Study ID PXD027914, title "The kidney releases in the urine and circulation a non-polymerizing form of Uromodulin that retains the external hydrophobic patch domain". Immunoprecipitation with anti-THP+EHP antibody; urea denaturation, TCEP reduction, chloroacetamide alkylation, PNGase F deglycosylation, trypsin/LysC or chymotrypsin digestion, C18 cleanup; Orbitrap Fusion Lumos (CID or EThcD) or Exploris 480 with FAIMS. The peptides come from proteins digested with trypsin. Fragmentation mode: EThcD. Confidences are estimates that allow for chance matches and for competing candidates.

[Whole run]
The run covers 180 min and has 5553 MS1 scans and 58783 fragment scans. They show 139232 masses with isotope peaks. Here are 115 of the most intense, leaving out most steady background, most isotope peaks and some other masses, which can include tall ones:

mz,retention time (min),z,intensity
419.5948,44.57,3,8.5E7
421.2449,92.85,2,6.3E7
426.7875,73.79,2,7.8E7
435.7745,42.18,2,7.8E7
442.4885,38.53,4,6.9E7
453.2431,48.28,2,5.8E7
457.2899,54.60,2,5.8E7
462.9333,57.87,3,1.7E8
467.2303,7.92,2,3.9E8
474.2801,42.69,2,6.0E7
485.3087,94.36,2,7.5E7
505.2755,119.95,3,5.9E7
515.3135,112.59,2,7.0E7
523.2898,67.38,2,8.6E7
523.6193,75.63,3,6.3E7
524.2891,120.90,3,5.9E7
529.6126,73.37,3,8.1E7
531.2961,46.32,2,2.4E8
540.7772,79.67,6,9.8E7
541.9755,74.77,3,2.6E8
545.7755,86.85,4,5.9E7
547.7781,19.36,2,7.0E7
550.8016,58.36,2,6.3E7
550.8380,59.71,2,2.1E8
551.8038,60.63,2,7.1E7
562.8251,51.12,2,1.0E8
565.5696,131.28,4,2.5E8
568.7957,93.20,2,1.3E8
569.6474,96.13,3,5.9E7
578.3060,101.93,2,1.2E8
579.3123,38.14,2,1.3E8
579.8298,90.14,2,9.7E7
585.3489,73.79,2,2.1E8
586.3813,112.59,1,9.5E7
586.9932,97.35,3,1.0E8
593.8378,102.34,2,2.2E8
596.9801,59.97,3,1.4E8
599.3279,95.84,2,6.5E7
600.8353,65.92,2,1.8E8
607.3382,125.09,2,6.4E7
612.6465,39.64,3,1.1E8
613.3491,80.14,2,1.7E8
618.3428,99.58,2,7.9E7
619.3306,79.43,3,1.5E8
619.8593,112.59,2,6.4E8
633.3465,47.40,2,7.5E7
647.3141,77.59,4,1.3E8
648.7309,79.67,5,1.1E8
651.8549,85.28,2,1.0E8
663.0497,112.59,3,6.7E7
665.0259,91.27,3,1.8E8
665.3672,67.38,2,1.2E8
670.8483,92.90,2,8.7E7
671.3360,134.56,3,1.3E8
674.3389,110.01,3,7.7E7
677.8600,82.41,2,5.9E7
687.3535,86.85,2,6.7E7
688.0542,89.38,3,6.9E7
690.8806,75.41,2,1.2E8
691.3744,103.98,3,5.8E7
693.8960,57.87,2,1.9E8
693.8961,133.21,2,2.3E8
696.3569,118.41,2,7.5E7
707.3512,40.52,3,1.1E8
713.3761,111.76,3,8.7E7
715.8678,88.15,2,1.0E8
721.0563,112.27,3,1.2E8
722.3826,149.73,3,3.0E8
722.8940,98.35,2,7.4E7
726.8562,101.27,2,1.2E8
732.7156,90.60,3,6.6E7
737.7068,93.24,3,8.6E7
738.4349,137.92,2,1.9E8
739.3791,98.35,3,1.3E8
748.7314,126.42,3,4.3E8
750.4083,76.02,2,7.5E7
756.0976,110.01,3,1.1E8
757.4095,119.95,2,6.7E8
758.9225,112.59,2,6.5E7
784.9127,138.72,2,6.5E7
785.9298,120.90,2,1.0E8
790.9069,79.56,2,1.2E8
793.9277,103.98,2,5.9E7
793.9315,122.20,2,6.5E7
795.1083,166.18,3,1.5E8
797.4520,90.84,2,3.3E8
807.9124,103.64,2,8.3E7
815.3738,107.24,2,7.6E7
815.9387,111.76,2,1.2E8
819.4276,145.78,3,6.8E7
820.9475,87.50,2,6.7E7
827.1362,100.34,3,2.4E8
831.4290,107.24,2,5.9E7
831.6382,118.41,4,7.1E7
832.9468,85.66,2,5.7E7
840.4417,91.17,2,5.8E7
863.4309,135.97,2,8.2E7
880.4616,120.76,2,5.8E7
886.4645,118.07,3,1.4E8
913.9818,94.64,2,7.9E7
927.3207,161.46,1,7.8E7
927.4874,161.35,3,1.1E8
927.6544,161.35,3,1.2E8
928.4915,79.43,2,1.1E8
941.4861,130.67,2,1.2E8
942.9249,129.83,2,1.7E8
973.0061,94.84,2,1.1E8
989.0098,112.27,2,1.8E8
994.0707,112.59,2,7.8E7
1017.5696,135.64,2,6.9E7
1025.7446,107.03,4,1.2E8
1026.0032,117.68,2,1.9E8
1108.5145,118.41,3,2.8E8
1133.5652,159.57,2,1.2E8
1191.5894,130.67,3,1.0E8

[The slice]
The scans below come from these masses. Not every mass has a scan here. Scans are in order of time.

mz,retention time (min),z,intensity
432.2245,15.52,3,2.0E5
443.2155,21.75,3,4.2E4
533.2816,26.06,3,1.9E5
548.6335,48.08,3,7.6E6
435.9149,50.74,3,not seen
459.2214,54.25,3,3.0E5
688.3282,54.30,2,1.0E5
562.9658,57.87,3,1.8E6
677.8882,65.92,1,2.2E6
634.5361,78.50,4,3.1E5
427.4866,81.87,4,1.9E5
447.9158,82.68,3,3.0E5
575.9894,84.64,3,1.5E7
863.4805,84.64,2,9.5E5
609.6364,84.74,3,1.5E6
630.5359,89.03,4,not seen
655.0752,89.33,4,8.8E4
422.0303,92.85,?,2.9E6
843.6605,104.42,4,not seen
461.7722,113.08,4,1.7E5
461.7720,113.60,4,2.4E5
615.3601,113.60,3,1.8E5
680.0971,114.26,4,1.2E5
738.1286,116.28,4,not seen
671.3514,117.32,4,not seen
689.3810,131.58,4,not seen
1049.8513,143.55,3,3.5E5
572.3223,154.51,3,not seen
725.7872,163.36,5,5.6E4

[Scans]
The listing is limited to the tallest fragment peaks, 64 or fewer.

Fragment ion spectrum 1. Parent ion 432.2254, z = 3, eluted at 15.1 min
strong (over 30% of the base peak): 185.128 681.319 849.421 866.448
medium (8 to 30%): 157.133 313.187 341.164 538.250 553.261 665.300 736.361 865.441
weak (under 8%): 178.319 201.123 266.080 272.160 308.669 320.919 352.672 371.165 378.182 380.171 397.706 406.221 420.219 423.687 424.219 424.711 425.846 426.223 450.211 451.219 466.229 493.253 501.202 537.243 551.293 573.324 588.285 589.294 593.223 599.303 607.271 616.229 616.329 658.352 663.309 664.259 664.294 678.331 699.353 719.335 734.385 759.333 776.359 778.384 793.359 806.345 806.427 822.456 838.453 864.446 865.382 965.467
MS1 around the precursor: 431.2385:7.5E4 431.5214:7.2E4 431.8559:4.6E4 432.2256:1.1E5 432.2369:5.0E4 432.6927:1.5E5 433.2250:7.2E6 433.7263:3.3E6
Rank 1: KGANYSTPESLK
Confidence: very likely
Explained peaks: 352.672 b7-18^2+, 426.223 p-18^3+, 551.293 c5, 573.324 y5, 658.352 z6, 965.467 c9
Likely also present: AIQSDGFK (2+, m/z 433.22): 185.128 b2, 313.187 b3, 466.229 y4, 553.261 y5, 681.319 y6, 719.335 b7

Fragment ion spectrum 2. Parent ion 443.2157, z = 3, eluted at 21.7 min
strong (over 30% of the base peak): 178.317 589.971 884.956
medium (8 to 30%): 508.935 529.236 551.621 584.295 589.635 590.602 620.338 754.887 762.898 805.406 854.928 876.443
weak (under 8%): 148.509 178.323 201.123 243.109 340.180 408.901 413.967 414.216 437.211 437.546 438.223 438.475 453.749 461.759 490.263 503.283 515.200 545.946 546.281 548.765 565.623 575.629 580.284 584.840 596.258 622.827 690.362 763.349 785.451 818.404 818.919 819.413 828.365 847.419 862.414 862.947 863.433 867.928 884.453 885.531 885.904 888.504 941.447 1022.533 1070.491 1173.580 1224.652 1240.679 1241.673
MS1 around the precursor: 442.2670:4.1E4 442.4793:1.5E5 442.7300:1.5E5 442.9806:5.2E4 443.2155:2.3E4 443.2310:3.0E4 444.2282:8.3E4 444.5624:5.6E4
Rank 1: EC[+57.0215]HAAIELEQK
Confidence: long shot
Explained peaks: 437.211 p-18^3+, 437.546 p-18^3+ isotope, 515.200 c4, 828.365 c7, 941.447 c8, 1022.533 z9, 1070.491 c9

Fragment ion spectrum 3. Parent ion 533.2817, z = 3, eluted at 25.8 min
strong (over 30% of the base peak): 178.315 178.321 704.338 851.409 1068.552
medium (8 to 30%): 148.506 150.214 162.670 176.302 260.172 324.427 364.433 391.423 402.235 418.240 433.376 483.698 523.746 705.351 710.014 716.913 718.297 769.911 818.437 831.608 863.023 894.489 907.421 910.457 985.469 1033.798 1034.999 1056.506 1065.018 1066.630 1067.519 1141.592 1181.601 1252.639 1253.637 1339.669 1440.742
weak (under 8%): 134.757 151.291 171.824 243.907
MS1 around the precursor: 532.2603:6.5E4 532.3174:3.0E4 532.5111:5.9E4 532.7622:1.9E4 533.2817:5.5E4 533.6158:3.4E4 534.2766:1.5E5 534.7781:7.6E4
Rank 1: KNSAEGTLSVHDALR
Confidence: near certain
Explained peaks: 260.172 c2, 418.240 c4, 705.351 c7, 818.437 c8, 894.489 z8, 1141.592 c11, 1181.601 z11, 1252.639 z12, 1253.637 z12 isotope, 1339.669 z13, 1440.742 c14

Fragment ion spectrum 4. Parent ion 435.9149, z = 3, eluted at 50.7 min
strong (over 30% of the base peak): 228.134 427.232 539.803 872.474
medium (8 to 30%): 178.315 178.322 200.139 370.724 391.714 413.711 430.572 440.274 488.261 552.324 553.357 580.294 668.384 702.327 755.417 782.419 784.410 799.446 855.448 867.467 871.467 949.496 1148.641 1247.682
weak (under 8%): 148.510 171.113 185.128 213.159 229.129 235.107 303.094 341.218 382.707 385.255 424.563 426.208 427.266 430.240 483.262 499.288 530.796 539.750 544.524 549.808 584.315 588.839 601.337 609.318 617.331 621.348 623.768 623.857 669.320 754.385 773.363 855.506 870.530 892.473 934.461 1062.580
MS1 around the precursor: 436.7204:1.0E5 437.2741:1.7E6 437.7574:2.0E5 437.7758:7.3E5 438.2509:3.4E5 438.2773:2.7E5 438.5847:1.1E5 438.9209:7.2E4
Rank 1: NIIGHSDIAPLR
Confidence: near certain
Explained peaks: 200.139 a2, 228.134 b2, 341.218 b3, 385.255 y3, 430.240 p-17^3+, 440.274 z4, 483.262 y9^2+, 530.796 y10-18^2+, 539.803 y10^2+, 552.324 c5, 553.357 z5, 668.384 z6, 754.385 c7, 755.417 z7, 867.467 c8, 892.473 z8, 949.496 z9, 1062.580 z10, 1148.641 c11

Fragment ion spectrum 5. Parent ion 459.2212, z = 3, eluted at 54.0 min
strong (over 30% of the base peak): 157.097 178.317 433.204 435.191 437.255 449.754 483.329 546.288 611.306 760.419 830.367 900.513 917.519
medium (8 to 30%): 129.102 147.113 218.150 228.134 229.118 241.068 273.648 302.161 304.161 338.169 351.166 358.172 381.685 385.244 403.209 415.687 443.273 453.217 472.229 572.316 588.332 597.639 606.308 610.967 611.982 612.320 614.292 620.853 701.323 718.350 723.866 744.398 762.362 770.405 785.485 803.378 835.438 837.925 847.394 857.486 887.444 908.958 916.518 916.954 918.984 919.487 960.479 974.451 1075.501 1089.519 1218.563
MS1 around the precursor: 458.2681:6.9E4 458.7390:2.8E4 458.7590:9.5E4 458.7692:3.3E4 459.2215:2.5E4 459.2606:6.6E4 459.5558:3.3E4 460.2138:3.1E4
Rank 1: FHTDISELEER
Confidence: near certain
Explained peaks: 273.648 y4^2+, 302.161 c2, 304.161 y2, 338.169 y5^2+, 351.166 b6^2+, 381.685 y6^2+, 403.209 c3, 415.687 b7^2+, 433.204 y3, 453.217 p-18^3+, 472.229 b8^2+, 546.288 y4, 614.292 b5, 701.323 b6, 718.350 c6, 762.362 y6, 830.367 b7, 847.394 c7, 960.479 c8, 974.451 z8, 1075.501 z9, 1089.519 c9, 1218.563 c10

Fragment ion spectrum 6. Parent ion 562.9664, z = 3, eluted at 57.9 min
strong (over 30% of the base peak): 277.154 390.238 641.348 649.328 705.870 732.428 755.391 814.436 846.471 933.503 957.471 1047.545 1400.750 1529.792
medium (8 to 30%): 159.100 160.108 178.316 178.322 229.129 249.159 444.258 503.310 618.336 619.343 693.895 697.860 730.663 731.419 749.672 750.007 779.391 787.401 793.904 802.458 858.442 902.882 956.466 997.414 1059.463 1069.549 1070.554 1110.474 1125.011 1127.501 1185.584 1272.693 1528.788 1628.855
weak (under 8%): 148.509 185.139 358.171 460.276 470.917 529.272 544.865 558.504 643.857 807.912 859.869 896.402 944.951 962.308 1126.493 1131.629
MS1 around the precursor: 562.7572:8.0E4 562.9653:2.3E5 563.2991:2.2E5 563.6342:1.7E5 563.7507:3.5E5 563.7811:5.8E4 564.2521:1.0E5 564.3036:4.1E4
Rank 1: LYLPDINSNKPQER
Confidence: near certain
Explained peaks: 159.100 z1, 249.159 a2, 277.154 b2, 390.238 b3, 470.917 y12^3+, 503.310 c4-1, 529.272 y4, 618.336 c5-1, 619.343 c5, 641.348 z5, 649.328 y11^2+, 697.860 z12^2+, 705.870 y12^2+, 731.419 c6-1, 732.428 c6, 755.391 z6, 779.391 z13^2+, 787.401 y13^2+, 846.471 c7, 858.442 y7, 933.503 c8, 956.466 z8, 957.471 z8+1, 1047.545 c9, 1069.549 z9, 1070.554 z9+1, 1185.584 z10+1, 1272.693 c11, 1400.750 c12, 1528.788 c13-1, 1529.792 c13

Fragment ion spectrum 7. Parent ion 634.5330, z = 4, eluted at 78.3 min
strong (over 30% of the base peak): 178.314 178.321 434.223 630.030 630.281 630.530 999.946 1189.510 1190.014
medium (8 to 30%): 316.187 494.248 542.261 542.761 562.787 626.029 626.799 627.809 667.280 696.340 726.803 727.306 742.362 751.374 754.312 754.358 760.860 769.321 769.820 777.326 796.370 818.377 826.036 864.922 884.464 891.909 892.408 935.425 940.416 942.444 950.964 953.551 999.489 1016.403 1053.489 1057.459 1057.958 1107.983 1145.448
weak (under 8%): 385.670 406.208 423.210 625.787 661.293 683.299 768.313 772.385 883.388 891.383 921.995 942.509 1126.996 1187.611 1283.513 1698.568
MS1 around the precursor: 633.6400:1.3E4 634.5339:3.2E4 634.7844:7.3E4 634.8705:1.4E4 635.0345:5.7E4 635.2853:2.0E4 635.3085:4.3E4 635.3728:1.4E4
Rank 1: EHM[+15.9949]INLLDTPGHEDFSEDTYR
Confidence: near certain
Explained peaks: 385.670 y6^2+, 423.210 z3, 434.223 b7^2+, 542.261 b9^2+, 542.761 b9^2+ isotope, 627.809 c11^2+, 630.030 p-18^4+, 630.281 p-17^4+, 630.530 p-17^4+ isotope, 661.293 b17^3+, 667.280 z5, 683.299 y5, 696.340 c12^2+, 726.803 y12^2+, 727.306 y12^2+ isotope, 754.312 z6, 754.358 b6, 760.860 c13^2+, 769.321 z13^2+, 769.820 z13^2+ isotope, 777.326 y13^2+, 818.377 c14^2+, 883.388 b15^2+, 884.464 c7, 891.383 y15^2+, 891.909 c15^2+, 935.425 c16^2+, 999.489 c8, 999.946 c17^2+, 1016.403 z8, 1057.459 c18^2+, 1057.958 c18^2+ isotope, 1107.983 c19^2+, 1126.996 z19^2+, 1145.448 z9, 1189.510 c20^2+, 1190.014 c20^2+ isotope, 1283.513 z10+1

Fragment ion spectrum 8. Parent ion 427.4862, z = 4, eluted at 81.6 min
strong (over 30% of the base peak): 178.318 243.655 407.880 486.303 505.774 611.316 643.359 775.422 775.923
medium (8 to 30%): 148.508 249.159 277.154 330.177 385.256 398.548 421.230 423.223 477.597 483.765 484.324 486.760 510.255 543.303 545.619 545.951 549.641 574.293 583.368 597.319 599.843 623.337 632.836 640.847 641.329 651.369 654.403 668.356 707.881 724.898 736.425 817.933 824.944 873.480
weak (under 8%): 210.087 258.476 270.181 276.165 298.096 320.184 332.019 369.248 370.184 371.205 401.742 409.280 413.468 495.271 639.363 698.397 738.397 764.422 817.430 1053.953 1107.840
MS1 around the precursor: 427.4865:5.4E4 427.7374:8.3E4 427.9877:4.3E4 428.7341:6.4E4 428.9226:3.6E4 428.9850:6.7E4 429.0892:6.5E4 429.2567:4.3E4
Rank 1: YLESILHHDIPLTR
Confidence: toss-up
Also possible: YLESLLHHDIPLTR (toss-up)
The I/L forms fit the peaks equally well.
Explained peaks (first sequence): 243.655 y4^2+, 249.159 a2, 276.165 y2, 277.154 b2, 370.184 b9^3+, 407.880 b10^3+, 423.223 c3, 477.597 y12^3+, 486.303 y4, 486.760 z8^2+, 505.774 c8^2+, 510.255 c4, 543.303 z9^2+, 583.368 z5, 599.843 z10^2+, 611.316 b10^2+, 623.337 c5, 643.359 z11^2+, 651.369 y11^2+, 668.356 c11^2+, 698.397 z6, 707.881 z12^2+, 724.898 c12^2+, 736.425 c6, 764.422 z13^2+, 775.422 c13^2+, 775.923 c13^2+ isotope, 873.480 c7

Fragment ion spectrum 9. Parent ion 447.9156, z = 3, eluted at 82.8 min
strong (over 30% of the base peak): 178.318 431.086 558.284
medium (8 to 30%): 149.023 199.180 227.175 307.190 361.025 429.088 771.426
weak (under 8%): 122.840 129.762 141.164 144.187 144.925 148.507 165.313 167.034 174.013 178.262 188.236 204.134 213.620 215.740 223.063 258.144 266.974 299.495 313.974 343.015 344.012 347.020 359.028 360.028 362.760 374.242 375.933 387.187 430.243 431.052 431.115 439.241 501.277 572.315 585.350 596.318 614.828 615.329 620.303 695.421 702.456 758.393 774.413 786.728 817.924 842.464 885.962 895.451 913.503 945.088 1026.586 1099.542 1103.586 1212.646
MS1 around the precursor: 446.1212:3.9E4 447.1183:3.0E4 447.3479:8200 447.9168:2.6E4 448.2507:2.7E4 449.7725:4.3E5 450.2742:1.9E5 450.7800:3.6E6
Rank 1: IIFGHWAALEGK
Confidence: very likely
Also possible: ILFGHWAALEGK (long shot)
The I/L forms fit the peaks equally well.
Explained peaks (first sequence): 199.180 a2, 204.134 y2, 227.175 b2, 374.242 b3, 430.243 z4, 501.277 z5, 558.284 y10^2+, 572.315 z6, 585.350 c5, 614.828 y11^2+, 615.329 y11^2+ isotope, 758.393 z7, 771.426 c6, 774.413 y7, 842.464 c7, 895.451 z8, 913.503 c8, 1026.586 c9, 1099.542 z10, 1212.646 c11

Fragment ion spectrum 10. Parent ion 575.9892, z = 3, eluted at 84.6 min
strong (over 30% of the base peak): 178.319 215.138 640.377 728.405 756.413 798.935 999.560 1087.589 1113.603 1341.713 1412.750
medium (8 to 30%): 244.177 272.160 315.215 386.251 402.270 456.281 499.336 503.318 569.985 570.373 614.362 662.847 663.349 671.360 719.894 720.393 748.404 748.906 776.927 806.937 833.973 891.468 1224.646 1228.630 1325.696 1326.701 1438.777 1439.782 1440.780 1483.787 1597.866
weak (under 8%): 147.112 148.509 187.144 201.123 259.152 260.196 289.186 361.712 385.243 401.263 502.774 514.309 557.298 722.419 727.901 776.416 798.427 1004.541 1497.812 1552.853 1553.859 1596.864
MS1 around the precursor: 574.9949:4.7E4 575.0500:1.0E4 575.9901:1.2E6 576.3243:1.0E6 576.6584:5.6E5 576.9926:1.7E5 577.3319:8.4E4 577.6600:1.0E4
Rank 1: ITGITHVPYNDLAALK
Confidence: near certain
Explained peaks: 147.112 y1, 187.144 a2, 215.138 b2, 244.177 z2, 260.196 y2, 272.160 b3, 289.186 c3, 315.215 z3, 361.712 b7^2+, 385.243 b4, 386.251 z4, 401.263 c4-1, 402.270 y4, 499.336 z5, 502.774 y9^2+, 503.318 c5, 569.985 p-18^3+, 614.362 z6, 640.377 c6, 662.847 b12^2+, 663.349 z12^2+, 671.360 y12^2+, 719.894 z13^2+, 720.393 z13^2+ isotope, 722.419 b7, 727.901 y13^2+, 728.405 z7, 748.404 z14^2+, 748.906 z14^2+ isotope, 756.413 y14^2+, 798.427 y15-17^2+, 798.935 c15^2+, 806.937 y15^2+, 891.468 z8, 999.560 c9, 1004.541 y9, 1087.589 z10, 1113.603 c10, 1224.646 z11, 1228.630 c11, 1325.696 z12, 1326.701 z12+1, 1341.713 y12, 1412.750 c13, 1438.777 z13, 1439.782 z13+1, 1440.780 z13+1 isotope, 1483.787 c14, 1596.864 c15, 1597.866 c15 isotope

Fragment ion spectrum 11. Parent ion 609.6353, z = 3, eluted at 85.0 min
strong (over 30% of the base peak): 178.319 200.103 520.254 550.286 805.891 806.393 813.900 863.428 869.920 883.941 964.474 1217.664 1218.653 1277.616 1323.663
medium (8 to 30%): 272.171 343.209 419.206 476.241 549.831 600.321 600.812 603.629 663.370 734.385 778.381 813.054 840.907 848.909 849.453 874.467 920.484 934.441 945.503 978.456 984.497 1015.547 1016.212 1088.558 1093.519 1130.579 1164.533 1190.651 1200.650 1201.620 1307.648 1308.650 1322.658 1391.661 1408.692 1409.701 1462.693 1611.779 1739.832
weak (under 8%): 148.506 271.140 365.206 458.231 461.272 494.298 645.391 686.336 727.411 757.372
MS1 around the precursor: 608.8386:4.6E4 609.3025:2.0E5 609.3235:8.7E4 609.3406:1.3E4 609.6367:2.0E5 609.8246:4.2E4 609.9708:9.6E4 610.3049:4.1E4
Rank 1: unknown
Seems to contain ions of: ADLDSALANLSK (2+, m/z 609.32): 461.272 y4, 645.391 y6, 686.336 b7, 757.372 b8, 984.497 b10

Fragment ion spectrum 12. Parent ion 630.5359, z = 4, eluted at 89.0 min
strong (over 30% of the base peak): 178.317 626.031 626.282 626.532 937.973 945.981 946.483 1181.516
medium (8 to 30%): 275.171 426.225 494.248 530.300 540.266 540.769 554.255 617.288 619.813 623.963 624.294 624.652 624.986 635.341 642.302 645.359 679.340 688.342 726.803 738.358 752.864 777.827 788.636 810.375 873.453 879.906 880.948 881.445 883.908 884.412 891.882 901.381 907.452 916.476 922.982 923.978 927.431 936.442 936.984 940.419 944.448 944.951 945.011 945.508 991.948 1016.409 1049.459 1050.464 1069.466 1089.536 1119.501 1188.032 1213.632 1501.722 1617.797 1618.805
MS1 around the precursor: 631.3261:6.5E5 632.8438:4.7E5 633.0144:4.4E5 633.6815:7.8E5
Relative to scan 7, this peptide measures about 15.99 Da lighter. The peaks in common include that scan's y12^2+ and z8. Shifted by that mass, divided by the ion's charge: scan 7's b6 to 738.358, b7^2+ to 426.225, c11^2+ to 619.813, c12^2+ to 688.342, c13^2+ to 752.864.
Rank 1: EHMINLLDTPGHEDFSEDTYR
Confidence: near certain
Explained peaks: 426.225 b7^2+, 554.255 y4, 619.813 c11^2+, 626.031 p-18^4+, 626.282 p-17^4+, 626.532 p-17^4+ isotope, 642.302 c5, 688.342 c12^2+, 726.803 y12^2+, 738.358 b6, 752.864 c13^2+, 810.375 c14^2+, 883.908 c15^2+, 884.412 c15^2+ isotope, 901.381 z7, 927.431 c16^2+, 991.948 c17^2+, 1016.409 z8, 1049.459 c18^2+, 1181.516 c20^2+

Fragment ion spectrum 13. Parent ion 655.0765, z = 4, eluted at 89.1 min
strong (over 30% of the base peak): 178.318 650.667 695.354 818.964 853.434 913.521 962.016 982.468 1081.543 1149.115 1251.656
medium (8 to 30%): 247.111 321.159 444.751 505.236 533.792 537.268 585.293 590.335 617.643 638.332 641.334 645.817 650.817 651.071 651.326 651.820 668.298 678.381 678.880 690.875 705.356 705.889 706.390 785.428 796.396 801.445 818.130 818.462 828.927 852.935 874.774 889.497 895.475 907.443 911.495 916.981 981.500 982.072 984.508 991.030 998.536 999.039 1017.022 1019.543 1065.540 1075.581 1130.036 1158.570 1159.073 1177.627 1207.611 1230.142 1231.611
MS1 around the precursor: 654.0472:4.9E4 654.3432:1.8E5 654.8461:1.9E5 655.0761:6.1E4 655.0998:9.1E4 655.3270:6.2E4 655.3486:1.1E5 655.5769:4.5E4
Rank 1: VDKHGQVVWLEANYNPVYDASGR
Confidence: near certain
Explained peaks: 505.236 y5, 533.792 c9^2+, 585.293 b15^3+, 590.335 c10^2+, 617.643 b16^3+, 650.667 b17^3+, 650.817 p-17^4+, 651.071 p-17^4+ isotope, 651.326 p-17^4+ 2nd isotope, 668.298 y6, 796.396 z21^3+, 828.927 c14^2+, 1065.540 c18^2+, 1130.036 z20^2+, 1158.570 c20^2+, 1159.073 c20^2+ isotope

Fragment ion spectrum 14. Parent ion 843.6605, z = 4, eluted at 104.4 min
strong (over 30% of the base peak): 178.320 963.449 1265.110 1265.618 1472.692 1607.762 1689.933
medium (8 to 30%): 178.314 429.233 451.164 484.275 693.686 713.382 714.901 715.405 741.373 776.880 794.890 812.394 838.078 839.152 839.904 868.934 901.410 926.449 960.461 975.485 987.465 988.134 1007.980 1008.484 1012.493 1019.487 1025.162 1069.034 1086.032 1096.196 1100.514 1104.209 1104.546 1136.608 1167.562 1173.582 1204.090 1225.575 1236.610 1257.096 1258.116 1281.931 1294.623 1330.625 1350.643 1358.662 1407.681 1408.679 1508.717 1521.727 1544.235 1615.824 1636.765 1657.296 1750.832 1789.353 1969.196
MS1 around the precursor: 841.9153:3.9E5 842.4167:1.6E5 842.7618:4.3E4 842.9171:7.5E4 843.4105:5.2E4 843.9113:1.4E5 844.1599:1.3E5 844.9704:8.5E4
Rank 1: AVELAPDNPDYRYDLATTLHAQDEVEAAQR
Confidence: near certain
Explained peaks: 429.233 z4, 484.275 b5, 713.382 c7, 776.880 z14^2+, 812.394 z15^2+, 839.152 p-18^4+, 868.934 z16^2+, 901.410 z8, 926.449 z17^2+, 963.449 y25^3+, 1007.980 z18^2+, 1008.484 z18^2+ isotope, 1019.487 z27^3+, 1086.032 z19^2+, 1100.514 z10, 1167.562 z20^2+, 1236.610 c22^2+, 1330.625 z23^2+, 1350.643 z12, 1358.662 c12, 1472.692 c26^2+, 1521.727 c13, 1607.762 c29^2+, 1636.765 c14

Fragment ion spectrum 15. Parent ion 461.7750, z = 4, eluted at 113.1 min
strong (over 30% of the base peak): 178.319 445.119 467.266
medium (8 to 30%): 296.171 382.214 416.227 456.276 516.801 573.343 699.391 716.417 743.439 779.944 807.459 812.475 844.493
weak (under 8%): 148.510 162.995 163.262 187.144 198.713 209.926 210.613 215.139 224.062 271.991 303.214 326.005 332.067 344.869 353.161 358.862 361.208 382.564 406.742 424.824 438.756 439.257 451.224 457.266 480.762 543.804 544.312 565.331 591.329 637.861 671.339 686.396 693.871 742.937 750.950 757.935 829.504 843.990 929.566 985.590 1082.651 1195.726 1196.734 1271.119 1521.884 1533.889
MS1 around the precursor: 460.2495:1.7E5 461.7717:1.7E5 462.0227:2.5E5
Rank 1: TLELLELVGIPEPHKR
Confidence: very likely
Explained peaks: 187.144 a2, 215.139 b2, 303.214 y2, 344.869 y9^3+, 361.208 c3, 382.214 y6^2+, 382.564 y10^3+, 438.756 y7^2+, 439.257 b4-18, 457.266 b4, 467.266 y8^2+, 516.801 y9^2+, 565.331 z10^2+, 573.343 y10^2+, 637.861 y11^2+, 686.396 z12^2+, 699.391 b6, 716.417 c6, 742.937 z13^2+, 750.950 y13^2+, 779.944 c14^2+, 807.459 z14^2+, 812.475 b7, 829.504 c7, 843.990 c15^2+, 985.590 c9, 1195.726 c11, 1196.734 c11 isotope

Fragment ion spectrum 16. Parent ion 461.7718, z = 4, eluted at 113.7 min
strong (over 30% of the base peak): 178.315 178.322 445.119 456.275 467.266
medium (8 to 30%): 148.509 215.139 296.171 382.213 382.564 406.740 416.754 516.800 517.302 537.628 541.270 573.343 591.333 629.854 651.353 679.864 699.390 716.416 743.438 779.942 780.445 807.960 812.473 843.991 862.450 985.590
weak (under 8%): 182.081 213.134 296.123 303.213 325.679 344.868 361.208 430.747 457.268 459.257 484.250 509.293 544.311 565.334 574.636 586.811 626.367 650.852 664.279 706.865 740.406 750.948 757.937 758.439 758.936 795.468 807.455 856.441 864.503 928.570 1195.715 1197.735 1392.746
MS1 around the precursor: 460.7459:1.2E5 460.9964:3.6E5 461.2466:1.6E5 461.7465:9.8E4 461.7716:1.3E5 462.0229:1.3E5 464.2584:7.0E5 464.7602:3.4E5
Same precursor as scan 15. Shared peaks include that scan's y8^2+, y9^2+, y9^3+, y10^2+, y10^3+, y13^2+, z10^2+ and z14^2+.
Rank 1: TLELLELVGIPEPHKR
Confidence: near certain
Explained peaks: 215.139 b2, 303.213 y2, 325.679 z5^2+, 344.868 y9^3+, 361.208 c3, 382.213 y6^2+, 382.564 y10^3+, 430.747 z7^2+, 457.268 b4, 459.257 z8^2+, 467.266 y8^2+, 516.800 y9^2+, 517.302 y9^2+ isotope, 565.334 z10^2+, 573.343 y10^2+, 629.854 z11^2+, 651.353 z5+1, 699.390 b6, 716.416 c6, 750.948 y13^2+, 779.942 c14^2+, 780.445 c14^2+ isotope, 807.455 z14^2+, 807.960 z14^2+ isotope, 812.473 b7, 843.991 c15^2+, 928.570 c8, 985.590 c9, 1195.715 c11

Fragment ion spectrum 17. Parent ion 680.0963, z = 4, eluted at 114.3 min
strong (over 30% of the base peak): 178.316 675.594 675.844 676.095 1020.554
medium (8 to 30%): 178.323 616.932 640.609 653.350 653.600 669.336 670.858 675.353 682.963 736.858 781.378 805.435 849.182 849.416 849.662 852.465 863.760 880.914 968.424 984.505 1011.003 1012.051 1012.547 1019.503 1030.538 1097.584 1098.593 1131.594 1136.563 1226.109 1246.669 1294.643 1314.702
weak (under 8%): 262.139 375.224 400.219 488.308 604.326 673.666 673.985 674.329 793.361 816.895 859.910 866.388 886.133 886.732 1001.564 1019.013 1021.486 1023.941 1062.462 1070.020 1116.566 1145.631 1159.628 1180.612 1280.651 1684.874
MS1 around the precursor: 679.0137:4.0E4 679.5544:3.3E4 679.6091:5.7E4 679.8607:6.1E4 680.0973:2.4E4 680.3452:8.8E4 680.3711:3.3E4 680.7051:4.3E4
Rank 1: LDDKSIVGVGTGSTANC[+57.0215]FIDALAQHK
Confidence: very likely
Explained peaks: 675.594 p-18^4+, 675.844 p-17^4+, 676.095 p-17^4+ isotope, 736.858 z13^2+, 816.895 y15^2+, 1001.564 c10, 1070.020 c21^2+, 1159.628 c12, 1226.109 c24^2+, 1246.669 c13, 1294.643 c25^2+

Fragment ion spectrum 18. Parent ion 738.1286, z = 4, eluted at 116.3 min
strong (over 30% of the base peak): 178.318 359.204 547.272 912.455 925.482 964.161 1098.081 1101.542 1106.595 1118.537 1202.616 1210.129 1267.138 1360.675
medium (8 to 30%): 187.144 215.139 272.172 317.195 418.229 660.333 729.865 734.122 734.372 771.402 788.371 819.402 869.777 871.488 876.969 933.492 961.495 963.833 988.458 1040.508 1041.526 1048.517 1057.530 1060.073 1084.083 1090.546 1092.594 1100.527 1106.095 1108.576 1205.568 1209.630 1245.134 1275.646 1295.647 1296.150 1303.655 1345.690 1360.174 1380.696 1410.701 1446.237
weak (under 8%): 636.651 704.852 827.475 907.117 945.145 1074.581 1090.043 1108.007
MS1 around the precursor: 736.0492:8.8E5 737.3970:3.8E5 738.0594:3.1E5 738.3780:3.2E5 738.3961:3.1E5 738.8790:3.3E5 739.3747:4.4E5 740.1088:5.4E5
Rank 1: TIEGEKPVDDNPIPDIVLRDPSDWTK
Confidence: near certain
Explained peaks: 187.144 a2, 215.139 b2, 418.229 c4, 547.272 c5, 704.852 b13^2+, 771.402 y13^2+, 819.402 c15^2+, 871.488 c8, 907.117 c24^3+, 912.455 y24^3+, 925.482 c17^2+, 933.492 y16^2+, 988.458 z8, 1040.508 z18^2+, 1048.517 y18^2+, 1060.073 c19^2+, 1090.043 z19^2+, 1090.546 z19^2+ isotope, 1100.527 y9-17, 1101.542 c10, 1202.616 z21^2+, 1209.630 c22^2+, 1210.129 c22^2+ isotope, 1267.138 c23^2+, 1295.647 z23^2+, 1296.150 z23^2+ isotope, 1303.655 y23^2+, 1360.174 c24^2+, 1360.675 c24^2+ isotope, 1410.701 c25^2+

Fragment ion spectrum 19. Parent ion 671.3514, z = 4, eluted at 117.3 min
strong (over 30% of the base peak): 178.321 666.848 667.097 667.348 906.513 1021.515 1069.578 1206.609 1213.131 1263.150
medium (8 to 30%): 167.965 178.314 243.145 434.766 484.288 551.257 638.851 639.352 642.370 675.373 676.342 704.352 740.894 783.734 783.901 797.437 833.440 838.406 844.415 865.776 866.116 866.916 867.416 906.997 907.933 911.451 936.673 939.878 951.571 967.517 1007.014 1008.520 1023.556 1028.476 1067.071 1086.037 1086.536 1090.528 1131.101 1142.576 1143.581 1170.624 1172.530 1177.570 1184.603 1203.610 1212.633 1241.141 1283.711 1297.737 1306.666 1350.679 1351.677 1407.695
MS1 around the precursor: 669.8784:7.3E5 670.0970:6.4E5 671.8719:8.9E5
Rank 1: ANGYQSLHTTLFGMHGVPIEIQIR
Confidence: near certain
Explained peaks: 434.766 y7^2+, 551.257 c5, 638.851 z11^2+, 639.352 z11^2+ isotope, 642.370 z5, 666.848 p-18^4+, 667.097 p-17^4+, 667.348 p-17^4+ isotope, 675.373 y12^2+, 704.352 c13^2+, 740.894 z13^2+, 797.437 z14^2+, 838.406 c15^2+, 865.776 z23^3+, 866.116 z23^3+ isotope, 866.916 c16^2+, 867.416 c16^2+ isotope, 907.933 b17^2+, 951.571 z8, 1021.515 c19^2+, 1023.556 z18^2+, 1067.071 z19^2+, 1086.037 c20^2+, 1086.536 c20^2+ isotope, 1090.528 c10, 1131.101 z20^2+, 1142.576 c21^2+, 1203.610 c11, 1206.609 c22^2+, 1212.633 z21^2+, 1213.131 z21^2+ isotope, 1241.141 z22^2+, 1263.150 c23^2+, 1350.679 c12, 1351.677 c12 isotope, 1407.695 c13

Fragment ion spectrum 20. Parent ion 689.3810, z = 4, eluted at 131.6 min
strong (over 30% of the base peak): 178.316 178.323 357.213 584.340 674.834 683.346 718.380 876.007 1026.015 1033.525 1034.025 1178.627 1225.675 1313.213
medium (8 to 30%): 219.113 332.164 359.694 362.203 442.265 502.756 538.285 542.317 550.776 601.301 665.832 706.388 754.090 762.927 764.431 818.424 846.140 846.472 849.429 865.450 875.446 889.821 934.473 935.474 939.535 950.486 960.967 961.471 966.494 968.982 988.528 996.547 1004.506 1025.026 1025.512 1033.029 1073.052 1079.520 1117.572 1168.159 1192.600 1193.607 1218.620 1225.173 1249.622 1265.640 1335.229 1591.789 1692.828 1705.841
Rank 1: AFADKLTDAAPLIEAQEADRLVLVGK
Confidence: very likely
Explained peaks: 219.113 b2, 357.213 internal DKL, 502.756 b10^2+, 542.317 z10^2+, 584.340 y16^3+, 706.388 z13^2+, 762.927 z14^2+, 764.431 c7, 846.140 y24^3+, 846.472 y24^3+ isotope, 876.007 y16^2+, 889.821 z25^3+, 950.486 c9, 996.547 z19^2+, 1004.506 b10, 1117.572 c11-1, 1178.627 c22^2+, 1225.173 z23^2+, 1313.213 c25^2+
Likely also present: SKEDIVEGLETFPETLMK (3+, m/z 689.35): 718.380 y6, 865.450 y7, 966.494 y8, 1265.640 y11

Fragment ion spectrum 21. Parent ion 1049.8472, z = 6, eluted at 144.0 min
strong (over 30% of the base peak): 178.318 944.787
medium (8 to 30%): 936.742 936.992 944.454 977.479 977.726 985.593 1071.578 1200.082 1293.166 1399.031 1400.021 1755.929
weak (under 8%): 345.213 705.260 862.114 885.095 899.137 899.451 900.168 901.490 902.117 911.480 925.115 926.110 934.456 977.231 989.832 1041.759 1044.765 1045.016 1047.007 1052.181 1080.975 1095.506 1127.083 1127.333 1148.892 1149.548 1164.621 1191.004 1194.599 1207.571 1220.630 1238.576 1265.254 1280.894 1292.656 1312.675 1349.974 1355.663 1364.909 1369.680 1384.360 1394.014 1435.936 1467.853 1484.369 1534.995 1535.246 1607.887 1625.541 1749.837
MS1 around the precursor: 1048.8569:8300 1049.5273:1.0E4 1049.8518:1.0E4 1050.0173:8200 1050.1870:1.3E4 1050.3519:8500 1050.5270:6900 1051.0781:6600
Rank 1: not identified

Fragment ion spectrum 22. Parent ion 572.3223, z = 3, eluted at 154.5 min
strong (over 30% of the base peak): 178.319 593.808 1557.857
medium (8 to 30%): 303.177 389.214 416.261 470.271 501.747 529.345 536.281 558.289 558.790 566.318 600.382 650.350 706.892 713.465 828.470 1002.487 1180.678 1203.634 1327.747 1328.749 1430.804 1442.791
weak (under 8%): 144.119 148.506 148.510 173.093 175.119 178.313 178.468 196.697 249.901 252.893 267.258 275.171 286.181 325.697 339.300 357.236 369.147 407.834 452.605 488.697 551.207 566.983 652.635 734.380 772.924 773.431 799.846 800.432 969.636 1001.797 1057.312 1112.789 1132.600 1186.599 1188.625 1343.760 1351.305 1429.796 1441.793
Rank 1: VASNFTPDAVLALLQR
Confidence: near certain
Explained peaks: 175.119 y1, 275.171 c3, 303.177 y2, 357.236 y6^2+, 389.214 c4, 416.261 y3, 529.345 y4, 536.281 c5, 566.318 p-18^3+, 600.382 y5, 713.465 y6, 734.380 c7, 772.924 y14^2+, 773.431 y14^2+ isotope, 800.432 z15^2+, 1002.487 b10, 1132.600 c11, 1180.678 z11, 1186.599 b12, 1203.634 c12, 1327.747 z12, 1328.749 z12+1, 1343.760 y12, 1429.796 c14, 1441.793 z13, 1442.791 z13+1, 1557.857 c15

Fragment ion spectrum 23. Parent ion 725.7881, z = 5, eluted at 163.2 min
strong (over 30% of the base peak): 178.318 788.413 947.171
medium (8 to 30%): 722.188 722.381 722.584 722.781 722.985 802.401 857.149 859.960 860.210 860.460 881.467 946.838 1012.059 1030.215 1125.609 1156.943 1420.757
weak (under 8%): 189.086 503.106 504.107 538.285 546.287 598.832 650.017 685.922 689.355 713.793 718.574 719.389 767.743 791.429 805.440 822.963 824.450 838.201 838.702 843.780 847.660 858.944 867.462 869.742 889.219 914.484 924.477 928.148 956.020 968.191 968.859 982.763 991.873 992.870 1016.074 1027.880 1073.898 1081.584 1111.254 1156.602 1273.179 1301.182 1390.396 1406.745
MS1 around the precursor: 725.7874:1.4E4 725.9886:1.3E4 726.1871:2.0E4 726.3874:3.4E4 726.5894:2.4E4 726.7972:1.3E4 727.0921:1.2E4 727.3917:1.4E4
Rank 1: STSGPVLERPGDLAALLTNLEPHDVLFIDEIHR
Confidence: very likely
Explained peaks: 189.086 b2, 538.285 z4, 546.287 c6, 689.355 z11^2+, 722.188 p-18^5+, 722.381 p-17^5+, 722.584 p-17^5+ isotope, 722.781 p-17^5+ 2nd isotope, 722.985 p-17^5+ 3rd isotope, 788.413 c8, 791.429 c16^2+, 802.401 z13^2+, 858.944 z14^2+, 867.462 c25^3+, 881.467 b18-17^2+, 946.838 z25^3+, 947.171 z25^3+ isotope, 991.873 c28^3+, 1012.059 c20^2+, 1030.215 c29^3+, 1125.609 z9, 1156.602 c32^3+, 1156.943 c32^3+ isotope, 1301.182 y23^2+

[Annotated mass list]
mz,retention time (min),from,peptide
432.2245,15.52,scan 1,KGANYSTPESLK
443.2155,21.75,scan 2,EC[+57.0215]HAAIELEQK (only a guess)
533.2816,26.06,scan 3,KNSAEGTLSVHDALR
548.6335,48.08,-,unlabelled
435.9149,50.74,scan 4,NIIGHSDIAPLR
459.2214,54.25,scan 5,FHTDISELEER
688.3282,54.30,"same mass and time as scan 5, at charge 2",FHTDISELEER
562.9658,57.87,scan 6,LYLPDINSNKPQER
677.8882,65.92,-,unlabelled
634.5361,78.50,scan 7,EHM[+15.9949]INLLDTPGHEDFSEDTYR
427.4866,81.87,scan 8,YLESILHHDIPLTR (I or L uncertain)
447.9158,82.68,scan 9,IIFGHWAALEGK
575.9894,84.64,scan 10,ITGITHVPYNDLAALK
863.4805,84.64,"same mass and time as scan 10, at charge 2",ITGITHVPYNDLAALK
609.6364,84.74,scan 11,unlabelled
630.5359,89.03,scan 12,EHMINLLDTPGHEDFSEDTYR
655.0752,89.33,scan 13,VDKHGQVVWLEANYNPVYDASGR
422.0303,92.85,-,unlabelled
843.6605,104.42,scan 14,AVELAPDNPDYRYDLATTLHAQDEVEAAQR
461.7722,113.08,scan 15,TLELLELVGIPEPHKR
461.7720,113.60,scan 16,TLELLELVGIPEPHKR
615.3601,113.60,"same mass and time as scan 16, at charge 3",TLELLELVGIPEPHKR
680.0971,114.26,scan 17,LDDKSIVGVGTGSTANC[+57.0215]FIDALAQHK
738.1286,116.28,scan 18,TIEGEKPVDDNPIPDIVLRDPSDWTK
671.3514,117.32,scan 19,ANGYQSLHTTLFGMHGVPIEIQIR
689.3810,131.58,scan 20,AFADKLTDAAPLIEAQEADRLVLVGK
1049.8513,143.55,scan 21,unlabelled
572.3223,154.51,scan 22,VASNFTPDAVLALLQR
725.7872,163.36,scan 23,STSGPVLERPGDLAALLTNLEPHDVLFIDEIHR